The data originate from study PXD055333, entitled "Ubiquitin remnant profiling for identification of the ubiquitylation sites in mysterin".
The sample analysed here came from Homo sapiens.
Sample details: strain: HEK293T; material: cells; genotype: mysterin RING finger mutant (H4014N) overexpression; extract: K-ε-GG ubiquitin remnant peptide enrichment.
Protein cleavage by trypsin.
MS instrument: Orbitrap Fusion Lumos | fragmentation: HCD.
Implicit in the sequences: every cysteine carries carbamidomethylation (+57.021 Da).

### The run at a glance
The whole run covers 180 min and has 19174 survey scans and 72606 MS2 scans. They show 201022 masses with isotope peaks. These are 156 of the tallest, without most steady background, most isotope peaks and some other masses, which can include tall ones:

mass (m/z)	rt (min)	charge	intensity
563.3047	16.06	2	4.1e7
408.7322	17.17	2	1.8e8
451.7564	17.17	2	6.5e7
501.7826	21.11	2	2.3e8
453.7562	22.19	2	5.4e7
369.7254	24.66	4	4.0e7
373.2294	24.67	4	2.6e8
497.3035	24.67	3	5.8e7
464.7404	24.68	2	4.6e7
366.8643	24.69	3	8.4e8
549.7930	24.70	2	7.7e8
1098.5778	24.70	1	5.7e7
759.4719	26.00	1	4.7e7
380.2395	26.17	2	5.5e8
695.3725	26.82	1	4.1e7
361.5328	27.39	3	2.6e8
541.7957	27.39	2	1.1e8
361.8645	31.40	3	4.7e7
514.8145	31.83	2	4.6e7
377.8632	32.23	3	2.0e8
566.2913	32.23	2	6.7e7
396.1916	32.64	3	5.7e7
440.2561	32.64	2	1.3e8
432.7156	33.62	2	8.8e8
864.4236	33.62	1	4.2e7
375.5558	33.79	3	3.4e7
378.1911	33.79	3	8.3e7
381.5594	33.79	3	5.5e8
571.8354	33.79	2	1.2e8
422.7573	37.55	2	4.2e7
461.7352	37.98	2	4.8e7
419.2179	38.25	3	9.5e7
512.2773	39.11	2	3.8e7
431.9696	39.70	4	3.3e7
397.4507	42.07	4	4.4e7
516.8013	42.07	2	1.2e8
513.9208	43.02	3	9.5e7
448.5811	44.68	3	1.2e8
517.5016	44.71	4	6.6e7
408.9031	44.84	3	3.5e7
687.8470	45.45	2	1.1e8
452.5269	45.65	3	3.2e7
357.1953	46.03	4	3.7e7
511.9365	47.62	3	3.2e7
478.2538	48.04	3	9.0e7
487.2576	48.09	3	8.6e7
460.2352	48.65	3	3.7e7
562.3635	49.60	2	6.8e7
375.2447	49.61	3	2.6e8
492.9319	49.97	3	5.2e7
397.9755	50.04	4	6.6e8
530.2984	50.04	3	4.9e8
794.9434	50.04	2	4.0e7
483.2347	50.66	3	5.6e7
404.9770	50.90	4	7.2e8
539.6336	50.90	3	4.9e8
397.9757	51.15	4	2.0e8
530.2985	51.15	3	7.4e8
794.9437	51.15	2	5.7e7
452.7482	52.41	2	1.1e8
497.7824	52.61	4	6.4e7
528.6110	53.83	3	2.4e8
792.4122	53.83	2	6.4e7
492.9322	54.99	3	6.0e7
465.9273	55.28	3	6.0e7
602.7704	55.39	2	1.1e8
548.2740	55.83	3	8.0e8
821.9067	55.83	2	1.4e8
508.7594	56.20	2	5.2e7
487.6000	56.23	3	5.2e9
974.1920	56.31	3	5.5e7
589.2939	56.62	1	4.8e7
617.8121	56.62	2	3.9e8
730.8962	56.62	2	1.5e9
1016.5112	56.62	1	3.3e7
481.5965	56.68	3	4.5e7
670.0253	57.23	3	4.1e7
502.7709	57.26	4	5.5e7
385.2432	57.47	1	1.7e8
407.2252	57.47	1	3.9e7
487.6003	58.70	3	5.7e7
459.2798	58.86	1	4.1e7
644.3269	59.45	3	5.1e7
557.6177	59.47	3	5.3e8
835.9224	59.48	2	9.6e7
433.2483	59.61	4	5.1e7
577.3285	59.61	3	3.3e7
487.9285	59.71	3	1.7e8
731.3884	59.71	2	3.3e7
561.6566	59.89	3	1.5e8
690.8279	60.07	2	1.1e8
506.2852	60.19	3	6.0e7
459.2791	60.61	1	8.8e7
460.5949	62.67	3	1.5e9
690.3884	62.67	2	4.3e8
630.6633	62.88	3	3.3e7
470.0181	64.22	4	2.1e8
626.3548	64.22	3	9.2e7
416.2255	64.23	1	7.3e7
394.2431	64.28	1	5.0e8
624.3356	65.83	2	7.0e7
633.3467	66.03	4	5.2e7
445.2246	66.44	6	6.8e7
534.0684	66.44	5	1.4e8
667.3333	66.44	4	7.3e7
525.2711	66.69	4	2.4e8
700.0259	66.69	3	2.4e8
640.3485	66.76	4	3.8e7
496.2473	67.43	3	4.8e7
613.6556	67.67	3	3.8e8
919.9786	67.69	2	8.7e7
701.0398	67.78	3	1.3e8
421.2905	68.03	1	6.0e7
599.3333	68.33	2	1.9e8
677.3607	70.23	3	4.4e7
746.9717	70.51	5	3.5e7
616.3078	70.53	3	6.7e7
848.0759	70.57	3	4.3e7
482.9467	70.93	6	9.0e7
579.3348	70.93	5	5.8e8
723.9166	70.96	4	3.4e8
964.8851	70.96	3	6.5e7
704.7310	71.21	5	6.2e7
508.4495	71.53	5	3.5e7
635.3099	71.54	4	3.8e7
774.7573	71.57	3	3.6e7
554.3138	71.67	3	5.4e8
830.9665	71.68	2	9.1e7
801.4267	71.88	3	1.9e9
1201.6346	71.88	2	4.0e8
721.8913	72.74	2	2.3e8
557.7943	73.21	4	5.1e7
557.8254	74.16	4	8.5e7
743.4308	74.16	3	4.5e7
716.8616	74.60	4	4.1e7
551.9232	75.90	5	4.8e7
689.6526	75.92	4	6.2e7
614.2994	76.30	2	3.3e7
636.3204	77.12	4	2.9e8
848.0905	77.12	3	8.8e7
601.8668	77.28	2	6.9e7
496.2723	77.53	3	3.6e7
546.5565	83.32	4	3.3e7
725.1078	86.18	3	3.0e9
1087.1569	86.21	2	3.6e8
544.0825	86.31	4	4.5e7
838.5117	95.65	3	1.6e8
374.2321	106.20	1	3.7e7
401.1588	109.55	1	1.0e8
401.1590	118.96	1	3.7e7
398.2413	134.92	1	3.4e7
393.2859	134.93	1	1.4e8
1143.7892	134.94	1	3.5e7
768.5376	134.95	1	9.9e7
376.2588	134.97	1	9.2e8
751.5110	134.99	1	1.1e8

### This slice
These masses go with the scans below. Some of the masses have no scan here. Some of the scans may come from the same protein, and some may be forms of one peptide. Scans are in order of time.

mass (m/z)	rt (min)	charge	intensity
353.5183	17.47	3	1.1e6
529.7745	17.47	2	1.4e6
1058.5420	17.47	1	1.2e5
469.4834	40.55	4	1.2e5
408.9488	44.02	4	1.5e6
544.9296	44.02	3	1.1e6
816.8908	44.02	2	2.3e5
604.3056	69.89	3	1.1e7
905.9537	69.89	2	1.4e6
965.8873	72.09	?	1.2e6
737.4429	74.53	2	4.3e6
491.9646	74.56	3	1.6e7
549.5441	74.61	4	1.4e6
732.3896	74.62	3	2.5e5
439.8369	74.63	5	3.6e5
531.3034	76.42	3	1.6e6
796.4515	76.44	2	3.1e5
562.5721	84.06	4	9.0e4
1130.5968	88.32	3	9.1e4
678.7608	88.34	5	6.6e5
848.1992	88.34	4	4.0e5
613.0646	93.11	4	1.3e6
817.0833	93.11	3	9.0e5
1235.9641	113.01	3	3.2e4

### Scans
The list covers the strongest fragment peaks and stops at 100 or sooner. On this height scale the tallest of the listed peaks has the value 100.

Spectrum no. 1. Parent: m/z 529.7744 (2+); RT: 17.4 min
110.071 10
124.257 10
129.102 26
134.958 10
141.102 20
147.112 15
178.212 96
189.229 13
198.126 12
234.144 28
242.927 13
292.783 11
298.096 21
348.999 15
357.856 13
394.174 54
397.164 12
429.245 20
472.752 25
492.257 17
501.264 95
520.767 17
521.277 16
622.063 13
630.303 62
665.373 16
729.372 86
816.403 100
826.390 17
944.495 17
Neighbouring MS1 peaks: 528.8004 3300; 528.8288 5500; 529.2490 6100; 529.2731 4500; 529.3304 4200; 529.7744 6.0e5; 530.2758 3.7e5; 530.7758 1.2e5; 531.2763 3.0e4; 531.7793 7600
Ion assignments: 110.071 -> immonium H | 129.102 -> y1-H2O | 147.112 -> y1 | 234.144 -> y2 | 298.096 -> int HC | 394.174 -> y3 | 397.164 -> int VHC | 429.245 -> b3 | 520.767 -> precursor-H2O^2 | 630.303 -> y5 | 665.373 -> b5 | 729.372 -> y6 | 816.403 -> y7
Plausible peptides:
1. K(+114.04)SVVHCSK: 0.99

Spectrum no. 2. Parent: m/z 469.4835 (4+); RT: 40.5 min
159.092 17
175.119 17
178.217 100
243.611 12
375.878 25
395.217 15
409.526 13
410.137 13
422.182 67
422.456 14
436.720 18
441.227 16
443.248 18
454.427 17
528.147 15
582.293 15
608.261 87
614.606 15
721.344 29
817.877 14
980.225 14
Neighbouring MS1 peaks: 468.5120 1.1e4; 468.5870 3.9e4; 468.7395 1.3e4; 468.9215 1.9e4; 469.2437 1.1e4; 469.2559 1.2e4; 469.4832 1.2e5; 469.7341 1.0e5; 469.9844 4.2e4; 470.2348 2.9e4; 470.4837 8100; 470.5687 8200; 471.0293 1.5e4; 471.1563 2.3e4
Ion assignments: 159.092 -> immonium W | 175.119 -> y1 | 422.182 -> y3 | 608.261 -> y4 | 721.344 -> y5
Plausible peptides:
1. K(+114.04)SVVHCSK(+114.04)IWSCR: 0.35

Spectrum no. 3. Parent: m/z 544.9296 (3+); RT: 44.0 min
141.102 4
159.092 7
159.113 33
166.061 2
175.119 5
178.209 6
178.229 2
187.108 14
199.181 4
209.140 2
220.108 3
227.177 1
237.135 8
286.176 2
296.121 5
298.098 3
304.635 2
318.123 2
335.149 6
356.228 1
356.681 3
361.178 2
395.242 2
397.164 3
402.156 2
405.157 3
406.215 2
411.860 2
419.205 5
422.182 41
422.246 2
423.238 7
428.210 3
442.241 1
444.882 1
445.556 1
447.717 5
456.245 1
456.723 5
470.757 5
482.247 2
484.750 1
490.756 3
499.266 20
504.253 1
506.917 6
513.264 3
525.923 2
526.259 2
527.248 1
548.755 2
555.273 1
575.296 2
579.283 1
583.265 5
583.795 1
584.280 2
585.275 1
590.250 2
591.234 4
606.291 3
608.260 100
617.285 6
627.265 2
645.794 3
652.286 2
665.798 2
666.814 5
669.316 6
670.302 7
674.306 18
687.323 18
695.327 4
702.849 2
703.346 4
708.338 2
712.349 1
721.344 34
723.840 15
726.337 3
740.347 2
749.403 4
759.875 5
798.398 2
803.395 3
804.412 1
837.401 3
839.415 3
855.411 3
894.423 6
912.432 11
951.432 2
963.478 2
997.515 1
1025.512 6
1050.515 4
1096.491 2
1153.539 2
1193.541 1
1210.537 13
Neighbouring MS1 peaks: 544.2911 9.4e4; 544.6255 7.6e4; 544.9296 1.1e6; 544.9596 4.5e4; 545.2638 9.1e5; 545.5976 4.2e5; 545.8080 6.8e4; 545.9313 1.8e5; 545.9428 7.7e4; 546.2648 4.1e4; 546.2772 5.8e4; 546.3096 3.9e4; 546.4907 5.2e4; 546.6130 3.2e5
Ion assignments: 159.092 -> immonium W | 159.113 -> a2 | 175.119 -> y1 | 187.108 -> b2 | 209.140 -> int VH-CO | 237.135 -> int VH | 286.176 -> b3 | 296.121 -> y4-NH3^2 | 298.098 -> int HC | 304.635 -> y4^2 | 318.123 -> y2-NH3 | 335.149 -> y2 | 356.228 -> int K(+114.04)I | 361.178 -> y5^2 | 395.242 -> a4 | 397.164 -> int VHC | 405.157 -> y3-NH3 | 422.182 -> y3 | 423.238 -> b4 | 447.717 -> b7-H2O^2 | 456.723 -> b7^2 | 482.247 -> y6^2 | 504.253 -> b8-H2O^2 | 513.264 -> b8^2 | 555.273 -> a5 | 583.265 -> b5 | 590.250 -> y4-H2O | 591.234 -> y4-NH3 | 608.260 -> y4 | 627.265 -> int HCSK(+114.04) | 652.286 -> b6-H2O | 665.798 -> y9-NH3^2 | 670.302 -> b6 | 674.306 -> y9^2 | 721.344 -> y5 | 723.840 -> y10^2 | 894.423 -> b7-H2O | 912.432 -> b7 | 963.478 -> y6 | 1025.512 -> b8 | 1050.515 -> y7 | 1210.537 -> y8
Plausible peptides:
1. SVVHCSK(+114.04)IWSCR: 0.99

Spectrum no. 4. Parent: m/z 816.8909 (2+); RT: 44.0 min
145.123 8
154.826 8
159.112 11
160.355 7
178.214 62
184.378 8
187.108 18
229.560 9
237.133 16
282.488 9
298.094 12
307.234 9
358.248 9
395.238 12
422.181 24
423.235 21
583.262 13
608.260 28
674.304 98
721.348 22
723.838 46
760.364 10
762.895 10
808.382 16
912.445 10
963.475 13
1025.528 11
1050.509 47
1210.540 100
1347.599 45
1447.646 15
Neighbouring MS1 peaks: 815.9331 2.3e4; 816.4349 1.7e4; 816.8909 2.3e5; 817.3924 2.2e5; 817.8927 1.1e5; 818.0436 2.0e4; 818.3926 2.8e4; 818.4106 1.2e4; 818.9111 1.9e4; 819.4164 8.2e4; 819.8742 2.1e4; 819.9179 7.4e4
The same neutral mass as scan 3, at another charge and at about the same time. The peaks in common include that scan's y3, y4, y5, y6, y7, y8, y9^2 and y10^2.
Ion assignments: 159.112 -> a2 | 187.108 -> b2 | 237.133 -> int VH | 298.094 -> int HC | 395.238 -> a4 | 422.181 -> y3 | 423.235 -> b4 | 583.262 -> b5 | 608.260 -> y4 | 674.304 -> y9^2 | 721.348 -> y5 | 723.838 -> y10^2 | 808.382 -> precursor-NH3^2 | 912.445 -> b7 | 963.475 -> y6 | 1025.528 -> b8 | 1050.509 -> y7 | 1210.540 -> y8 | 1347.599 -> y9
Plausible peptides:
1. SVVHCSK(+114.04)IWSCR: 0.99

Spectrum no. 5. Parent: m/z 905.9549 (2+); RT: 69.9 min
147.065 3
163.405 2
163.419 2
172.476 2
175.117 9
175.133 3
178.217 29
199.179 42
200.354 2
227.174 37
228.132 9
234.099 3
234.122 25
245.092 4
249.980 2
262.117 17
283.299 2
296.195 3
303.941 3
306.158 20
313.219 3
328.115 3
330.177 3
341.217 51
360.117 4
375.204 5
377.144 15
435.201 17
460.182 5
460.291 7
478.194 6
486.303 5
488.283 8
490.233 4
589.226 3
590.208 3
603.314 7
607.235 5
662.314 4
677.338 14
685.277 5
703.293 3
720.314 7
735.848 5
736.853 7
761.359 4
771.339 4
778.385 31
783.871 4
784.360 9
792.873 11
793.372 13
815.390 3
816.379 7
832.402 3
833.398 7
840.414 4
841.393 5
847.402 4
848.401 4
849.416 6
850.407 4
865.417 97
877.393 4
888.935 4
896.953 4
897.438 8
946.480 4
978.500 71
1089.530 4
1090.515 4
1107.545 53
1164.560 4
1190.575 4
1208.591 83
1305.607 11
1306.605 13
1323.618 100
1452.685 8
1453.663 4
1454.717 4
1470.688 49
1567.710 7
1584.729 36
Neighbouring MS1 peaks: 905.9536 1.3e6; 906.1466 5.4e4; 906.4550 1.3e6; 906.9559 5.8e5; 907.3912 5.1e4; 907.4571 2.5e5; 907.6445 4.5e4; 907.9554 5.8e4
Ion assignments: 175.117 -> y1 | 199.179 -> a2 | 227.174 -> b2 | 228.132 -> int LN | 234.122 -> int NF-CO | 262.117 -> int NF | 306.158 -> y2 | 313.219 -> a3 | 341.217 -> b3 | 375.204 -> int LNF | 377.144 -> int NFD | 435.201 -> y3 | 460.291 -> a4 | 478.194 -> int NFDT | 488.283 -> b4 | 603.314 -> b5 | 662.314 -> y10^2 | 677.338 -> y4 | 735.848 -> y11^2 | 761.359 -> y5-NH3 | 778.385 -> y5 | 783.871 -> y12-H2O^2 | 784.360 -> y12-NH3^2 | 792.873 -> y12^2 | 793.372 -> y12^2 isotope | 815.390 -> b7-H2O | 816.379 -> b7-NH3 | 833.398 -> b7 | 840.414 -> y13-H2O^2 | 847.402 -> y6-H2O | 848.401 -> y6-NH3 | 849.416 -> y13^2 | 865.417 -> y6 | 896.953 -> precursor-H2O^2 | 897.438 -> precursor-NH3^2 | 946.480 -> b8 | 978.500 -> y7 | 1089.530 -> y8-H2O | 1090.515 -> y8-NH3 | 1107.545 -> y8 | 1190.575 -> y9-H2O | 1208.591 -> y9 | 1305.607 -> y10-H2O | 1306.605 -> y10-NH3 | 1323.618 -> y10 | 1452.685 -> y11-H2O | 1453.663 -> y11-NH3 | 1470.688 -> y11 | 1567.710 -> y12-NH3 | 1584.729 -> y12
Plausible peptides:
1. LLNFDTELSTK(+114.04)EMR: 0.99

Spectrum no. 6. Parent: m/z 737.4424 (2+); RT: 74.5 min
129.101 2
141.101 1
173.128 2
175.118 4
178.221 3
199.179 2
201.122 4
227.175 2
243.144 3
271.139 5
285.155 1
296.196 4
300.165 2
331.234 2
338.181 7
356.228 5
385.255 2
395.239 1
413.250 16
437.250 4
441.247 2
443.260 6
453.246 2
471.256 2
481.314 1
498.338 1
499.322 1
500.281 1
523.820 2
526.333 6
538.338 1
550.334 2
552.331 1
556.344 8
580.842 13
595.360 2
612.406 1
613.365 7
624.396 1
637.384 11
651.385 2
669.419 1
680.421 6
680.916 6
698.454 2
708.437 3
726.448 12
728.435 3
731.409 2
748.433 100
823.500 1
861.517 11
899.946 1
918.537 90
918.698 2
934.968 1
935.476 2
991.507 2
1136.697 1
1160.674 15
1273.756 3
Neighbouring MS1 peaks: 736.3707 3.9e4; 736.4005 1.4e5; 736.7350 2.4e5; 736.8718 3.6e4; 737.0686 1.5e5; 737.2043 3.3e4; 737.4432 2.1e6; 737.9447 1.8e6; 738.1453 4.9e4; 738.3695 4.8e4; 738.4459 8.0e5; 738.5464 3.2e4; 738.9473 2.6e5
Ion assignments: 173.128 -> a2 | 175.118 -> y1 | 201.122 -> b2 | 296.196 -> b3-H2O | 300.165 -> int K(+114.04)G | 338.181 -> y2 | 356.228 -> int LK(+114.04) | 413.250 -> int LK(+114.04)G | 437.250 -> y3 | 443.260 -> int SLK(+114.04) | 500.281 -> int SLK(+114.04)G | 526.333 -> int LK(+114.04)GI | 538.338 -> b4-H2O | 550.334 -> y4 | 556.344 -> b4 | 580.842 -> y9^2 | 595.360 -> b5-H2O | 613.365 -> b5 | 637.384 -> y10^2 | 651.385 -> y5 | 698.454 -> a6 | 708.437 -> b6-H2O | 726.448 -> b6 | 728.435 -> precursor-H2O^2 | 731.409 -> y6-NH3 | 748.433 -> y6 | 823.500 -> b7 | 861.517 -> y7 | 918.537 -> y8 | 1136.697 -> b10 | 1160.674 -> y9 | 1273.756 -> y10
Plausible peptides:
1. LSLK(+114.04)GIPTLVYR: 0.99

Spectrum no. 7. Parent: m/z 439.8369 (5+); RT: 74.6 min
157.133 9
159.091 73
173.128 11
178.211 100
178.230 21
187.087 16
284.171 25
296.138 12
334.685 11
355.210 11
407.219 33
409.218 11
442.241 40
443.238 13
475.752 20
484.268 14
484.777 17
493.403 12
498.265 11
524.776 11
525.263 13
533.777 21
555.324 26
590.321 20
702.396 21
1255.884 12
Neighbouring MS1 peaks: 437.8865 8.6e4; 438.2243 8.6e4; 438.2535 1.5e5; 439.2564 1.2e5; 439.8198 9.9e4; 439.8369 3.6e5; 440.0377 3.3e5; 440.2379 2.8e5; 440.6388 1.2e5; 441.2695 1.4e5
Ion assignments: 159.091 -> immonium W | 284.171 -> y2 | 296.138 -> int SAH | 355.210 -> y3 | 407.219 -> y7-NH3^2 | 409.218 -> int LSAH | 442.241 -> y4 | 498.265 -> b7^2 | 524.776 -> b8-H2O^2 | 525.263 -> b8-NH3^2 | 533.777 -> b8^2 | 555.324 -> y5 | 590.321 -> b9^2 | 702.396 -> y6
Plausible peptides:
1. CQLK(+114.04)HTIALWQFLSAHK: 0.99

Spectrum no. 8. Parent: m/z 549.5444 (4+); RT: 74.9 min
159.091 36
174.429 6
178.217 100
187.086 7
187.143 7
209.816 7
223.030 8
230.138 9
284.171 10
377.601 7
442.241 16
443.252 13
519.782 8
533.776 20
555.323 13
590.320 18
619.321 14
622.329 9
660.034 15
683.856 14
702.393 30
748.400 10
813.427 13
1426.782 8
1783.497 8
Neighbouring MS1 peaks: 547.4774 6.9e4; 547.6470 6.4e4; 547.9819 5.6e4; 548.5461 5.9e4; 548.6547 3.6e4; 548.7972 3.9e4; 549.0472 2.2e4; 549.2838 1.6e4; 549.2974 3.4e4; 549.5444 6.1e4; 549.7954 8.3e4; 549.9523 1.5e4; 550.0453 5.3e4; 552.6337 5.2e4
The same neutral mass as scan 7, at another charge and at about the same time. Recurring here: that scan's b8^2, b9^2, y2, y4, y5 and y6.
Ion assignments: 159.091 -> immonium W | 284.171 -> y2 | 442.241 -> y4 | 533.776 -> b8^2 | 555.323 -> y5 | 590.320 -> b9^2 | 702.393 -> y6 | 813.427 -> y7-NH3
Plausible peptides:
1. CQLK(+114.04)HTIALWQFLSAHK: 0.90

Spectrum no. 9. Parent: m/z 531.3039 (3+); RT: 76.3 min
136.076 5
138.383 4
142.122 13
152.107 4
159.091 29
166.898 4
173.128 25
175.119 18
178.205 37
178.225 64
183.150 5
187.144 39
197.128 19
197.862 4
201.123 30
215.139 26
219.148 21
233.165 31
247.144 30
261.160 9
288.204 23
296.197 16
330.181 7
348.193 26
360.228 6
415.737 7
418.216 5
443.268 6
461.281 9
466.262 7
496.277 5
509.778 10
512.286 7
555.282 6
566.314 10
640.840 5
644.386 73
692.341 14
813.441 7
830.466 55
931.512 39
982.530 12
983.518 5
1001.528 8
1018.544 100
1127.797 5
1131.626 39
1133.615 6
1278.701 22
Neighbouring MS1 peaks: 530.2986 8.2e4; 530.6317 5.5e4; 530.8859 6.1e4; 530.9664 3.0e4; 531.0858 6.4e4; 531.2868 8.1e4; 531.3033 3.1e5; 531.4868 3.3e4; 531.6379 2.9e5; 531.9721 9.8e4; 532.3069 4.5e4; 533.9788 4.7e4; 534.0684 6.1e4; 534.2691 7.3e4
Ion assignments: 159.091 -> immonium W | 173.128 -> int TV-CO | 175.119 -> y1 | 187.144 -> a2 | 197.128 -> b2-H2O | 201.123 -> int TV | 215.139 -> b2 | 219.148 -> int VF-CO | 233.165 -> int FL-CO | 247.144 -> int VF | 261.160 -> int FL | 288.204 -> y2 | 296.197 -> b3-H2O | 330.181 -> int TVF-H2O | 348.193 -> int TVF | 360.228 -> int VFL | 415.737 -> y5^2 | 443.268 -> b4-H2O | 461.281 -> b4 | 466.262 -> y6^2 | 509.778 -> y7^2 | 566.314 -> y8^2 | 644.386 -> y4 | 813.441 -> y5-NH3 | 830.466 -> y5 | 931.512 -> y6 | 1001.528 -> y7-NH3 | 1018.544 -> y7 | 1131.626 -> y8 | 1278.701 -> y9
Plausible peptides:
1. ITVFLSTWNK(+114.04)LR: 0.99

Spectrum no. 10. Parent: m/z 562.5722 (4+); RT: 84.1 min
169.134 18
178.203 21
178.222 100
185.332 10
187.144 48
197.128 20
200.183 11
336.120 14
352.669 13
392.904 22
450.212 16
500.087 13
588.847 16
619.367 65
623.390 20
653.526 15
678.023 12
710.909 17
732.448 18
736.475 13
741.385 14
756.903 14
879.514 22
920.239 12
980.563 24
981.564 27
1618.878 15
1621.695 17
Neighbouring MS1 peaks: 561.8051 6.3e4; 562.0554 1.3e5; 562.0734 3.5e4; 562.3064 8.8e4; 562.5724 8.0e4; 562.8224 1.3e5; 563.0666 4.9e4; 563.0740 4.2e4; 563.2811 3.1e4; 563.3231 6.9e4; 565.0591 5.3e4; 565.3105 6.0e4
Ion assignments: 169.134 -> a2 | 197.128 -> b2 | 336.120 -> int YGD | 392.904 -> y10^3 | 588.847 -> y10^2 | 619.367 -> y5 | 623.390 -> b5 | 732.448 -> y6 | 736.475 -> b6 | 879.514 -> y7 | 980.563 -> y8 | 981.564 -> y16-H2O^2
Plausible peptides:
1. PVAK(+114.04)IIYGDPVTFLPHLPR: 0.90

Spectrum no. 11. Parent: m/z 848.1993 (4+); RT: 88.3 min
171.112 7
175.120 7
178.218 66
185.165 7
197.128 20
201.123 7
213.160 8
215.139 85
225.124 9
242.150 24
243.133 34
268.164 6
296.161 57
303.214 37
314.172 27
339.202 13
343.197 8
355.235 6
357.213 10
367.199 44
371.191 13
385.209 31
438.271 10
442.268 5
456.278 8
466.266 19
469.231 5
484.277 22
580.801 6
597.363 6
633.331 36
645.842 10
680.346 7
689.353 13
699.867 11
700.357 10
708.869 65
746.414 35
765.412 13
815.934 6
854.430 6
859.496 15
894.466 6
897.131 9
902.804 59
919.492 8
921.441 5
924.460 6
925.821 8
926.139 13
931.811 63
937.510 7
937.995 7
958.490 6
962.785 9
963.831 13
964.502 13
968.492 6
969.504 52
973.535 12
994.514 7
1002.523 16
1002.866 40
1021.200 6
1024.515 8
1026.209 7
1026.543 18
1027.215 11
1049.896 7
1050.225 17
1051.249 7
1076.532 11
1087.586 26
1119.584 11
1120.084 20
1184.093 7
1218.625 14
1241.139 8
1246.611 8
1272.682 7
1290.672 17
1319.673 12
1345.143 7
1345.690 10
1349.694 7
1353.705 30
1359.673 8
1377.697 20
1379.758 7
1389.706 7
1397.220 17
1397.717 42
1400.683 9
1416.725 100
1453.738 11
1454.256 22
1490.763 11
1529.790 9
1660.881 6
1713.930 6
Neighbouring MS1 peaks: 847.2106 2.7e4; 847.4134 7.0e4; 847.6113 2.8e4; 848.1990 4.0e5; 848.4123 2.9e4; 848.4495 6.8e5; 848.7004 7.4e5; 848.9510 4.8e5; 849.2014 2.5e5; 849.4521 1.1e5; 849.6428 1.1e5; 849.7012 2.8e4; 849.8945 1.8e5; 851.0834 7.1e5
Ion assignments: 171.112 -> int AV | 175.120 -> y1 | 185.165 -> int VI-CO | 201.123 -> int IS | 213.160 -> int VI | 215.139 -> a2 | 225.124 -> b2-H2O | 242.150 -> int AAV | 243.133 -> b2 | 296.161 -> b3-H2O | 303.214 -> y2 | 314.172 -> b3 | 355.235 -> int IAAV | 357.213 -> a4 | 367.199 -> b4-H2O | 385.209 -> b4 | 442.268 -> int LISQ | 466.266 -> b5-H2O | 469.231 -> int PELE | 484.277 -> b5 | 597.363 -> b6 | 633.331 -> y5 | 699.867 -> y12-H2O^2 | 700.357 -> y12-NH3^2 | 708.869 -> y12^2 | 746.414 -> y6 | 765.412 -> y13^2 | 815.934 -> y14^2 | 859.496 -> y7 | 902.804 -> y22^3 | 931.811 -> y23^3 | 969.504 -> y24^3 | 973.535 -> y8 | 994.514 -> y16^2 | 1002.523 -> y25^3 | 1002.866 -> y25^3 isotope | 1026.209 -> y26^3 | 1026.543 -> y26^3 isotope | 1049.896 -> y27^3 | 1050.225 -> y27^3 isotope | 1087.586 -> y9 | 1119.584 -> y18^2 | 1120.084 -> y18^2 isotope | 1184.093 -> y19^2 | 1218.625 -> y10 | 1319.673 -> y11 | 1353.705 -> y22^2 | 1397.220 -> y23^2 | 1397.717 -> y23^2 isotope | 1416.725 -> y12 | 1453.738 -> y24^2 | 1529.790 -> y13
Plausible peptides:
1. EIAAVISPELEHLDK(+114.04)TLPTMNNLISQDKR: 0.99

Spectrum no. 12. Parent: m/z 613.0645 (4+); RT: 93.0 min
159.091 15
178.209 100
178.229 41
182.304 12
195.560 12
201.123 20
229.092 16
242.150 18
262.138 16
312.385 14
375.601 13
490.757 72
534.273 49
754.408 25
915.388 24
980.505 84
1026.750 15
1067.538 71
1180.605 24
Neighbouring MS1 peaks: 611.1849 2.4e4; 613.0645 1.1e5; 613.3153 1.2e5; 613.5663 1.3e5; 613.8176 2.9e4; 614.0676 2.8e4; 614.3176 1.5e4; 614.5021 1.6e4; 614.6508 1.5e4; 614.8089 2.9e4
Ion assignments: 159.091 -> immonium W | 201.123 -> int IS | 229.092 -> b2 | 242.150 -> int AAV | 262.138 -> y2 | 490.757 -> y8^2 | 534.273 -> y9^2 | 754.408 -> y6 | 915.388 -> b6 | 980.505 -> y8 | 1067.538 -> y9 | 1180.605 -> y10
Plausible peptides:
1. NNWEK(+114.04)EIAAVISPELEHLDK: 0.90

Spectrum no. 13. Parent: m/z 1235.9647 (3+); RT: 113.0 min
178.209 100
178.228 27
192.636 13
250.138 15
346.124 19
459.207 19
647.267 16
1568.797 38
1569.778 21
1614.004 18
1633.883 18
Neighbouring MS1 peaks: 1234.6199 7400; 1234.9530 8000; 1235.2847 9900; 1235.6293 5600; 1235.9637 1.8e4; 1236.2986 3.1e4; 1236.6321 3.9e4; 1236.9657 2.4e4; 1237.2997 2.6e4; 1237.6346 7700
Ion assignments: 346.124 -> b3 | 459.207 -> b4 | 1633.883 -> y14
Plausible peptides:
1. ESEILPEM(+15.99)ASQFPEEILLASCVSVWKTAAVLK(+114.04): 0.30
2. ESEILPEM(+15.99)ASQFPEEILLASCVSVWK(+114.04)TAAVLK: 0.25
Localization is not certain.

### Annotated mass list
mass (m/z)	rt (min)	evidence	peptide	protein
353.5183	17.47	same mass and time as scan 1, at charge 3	K(+114.04)SVVHCSK	RNF213
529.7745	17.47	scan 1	K(+114.04)SVVHCSK	RNF213
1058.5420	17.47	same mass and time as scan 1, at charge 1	K(+114.04)SVVHCSK	RNF213
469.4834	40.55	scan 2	K(+114.04)SVVHCSK(+114.04)IWSCR (only a guess)	RNF213, if the peptide is right
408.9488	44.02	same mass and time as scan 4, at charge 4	SVVHCSK(+114.04)IWSCR	RNF213
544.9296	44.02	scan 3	SVVHCSK(+114.04)IWSCR	RNF213
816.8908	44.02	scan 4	SVVHCSK(+114.04)IWSCR	RNF213
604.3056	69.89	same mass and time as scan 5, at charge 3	LLNFDTELSTK(+114.04)EMR	RNF213
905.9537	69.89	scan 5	LLNFDTELSTK(+114.04)EMR	RNF213
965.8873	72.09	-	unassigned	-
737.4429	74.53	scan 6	LSLK(+114.04)GIPTLVYR	RNF213
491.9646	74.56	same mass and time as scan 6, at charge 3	LSLK(+114.04)GIPTLVYR	RNF213
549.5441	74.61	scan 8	CQLK(+114.04)HTIALWQFLSAHK	RNF213
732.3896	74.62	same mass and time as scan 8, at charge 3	CQLK(+114.04)HTIALWQFLSAHK	RNF213
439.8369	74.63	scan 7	CQLK(+114.04)HTIALWQFLSAHK	RNF213
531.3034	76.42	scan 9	ITVFLSTWNK(+114.04)LR	RNF213
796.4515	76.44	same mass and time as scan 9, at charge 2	ITVFLSTWNK(+114.04)LR	RNF213
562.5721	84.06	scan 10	PVAK(+114.04)IIYGDPVTFLPHLPR	RNF213
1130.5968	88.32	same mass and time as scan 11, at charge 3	EIAAVISPELEHLDK(+114.04)TLPTMNNLISQDKR	RNF213
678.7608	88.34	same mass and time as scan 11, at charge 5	EIAAVISPELEHLDK(+114.04)TLPTMNNLISQDKR	RNF213
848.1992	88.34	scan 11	EIAAVISPELEHLDK(+114.04)TLPTMNNLISQDKR	RNF213
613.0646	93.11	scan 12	NNWEK(+114.04)EIAAVISPELEHLDK	RNF213
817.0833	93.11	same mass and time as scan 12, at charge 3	NNWEK(+114.04)EIAAVISPELEHLDK	RNF213
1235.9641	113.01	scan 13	ESEILPEM(+15.99)ASQFPEEILLASCVSVWKTAAVLK(+114.04) (only a guess)	RNF213, if the peptide is right

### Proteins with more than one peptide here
- Scans 1, 3, 4, 5, 6, 7, 8, 9, 10, 11 and 12: 9 peptides of E3 ubiquitin-protein ligase RNF213 (RNF213, Q63HN8). These scans cover residues 4661-4708, 4713-4744, 4829-4840, 4971-4982 and 5070-5086 of its 5207 residues. Scans 2 and 13 may belong here too.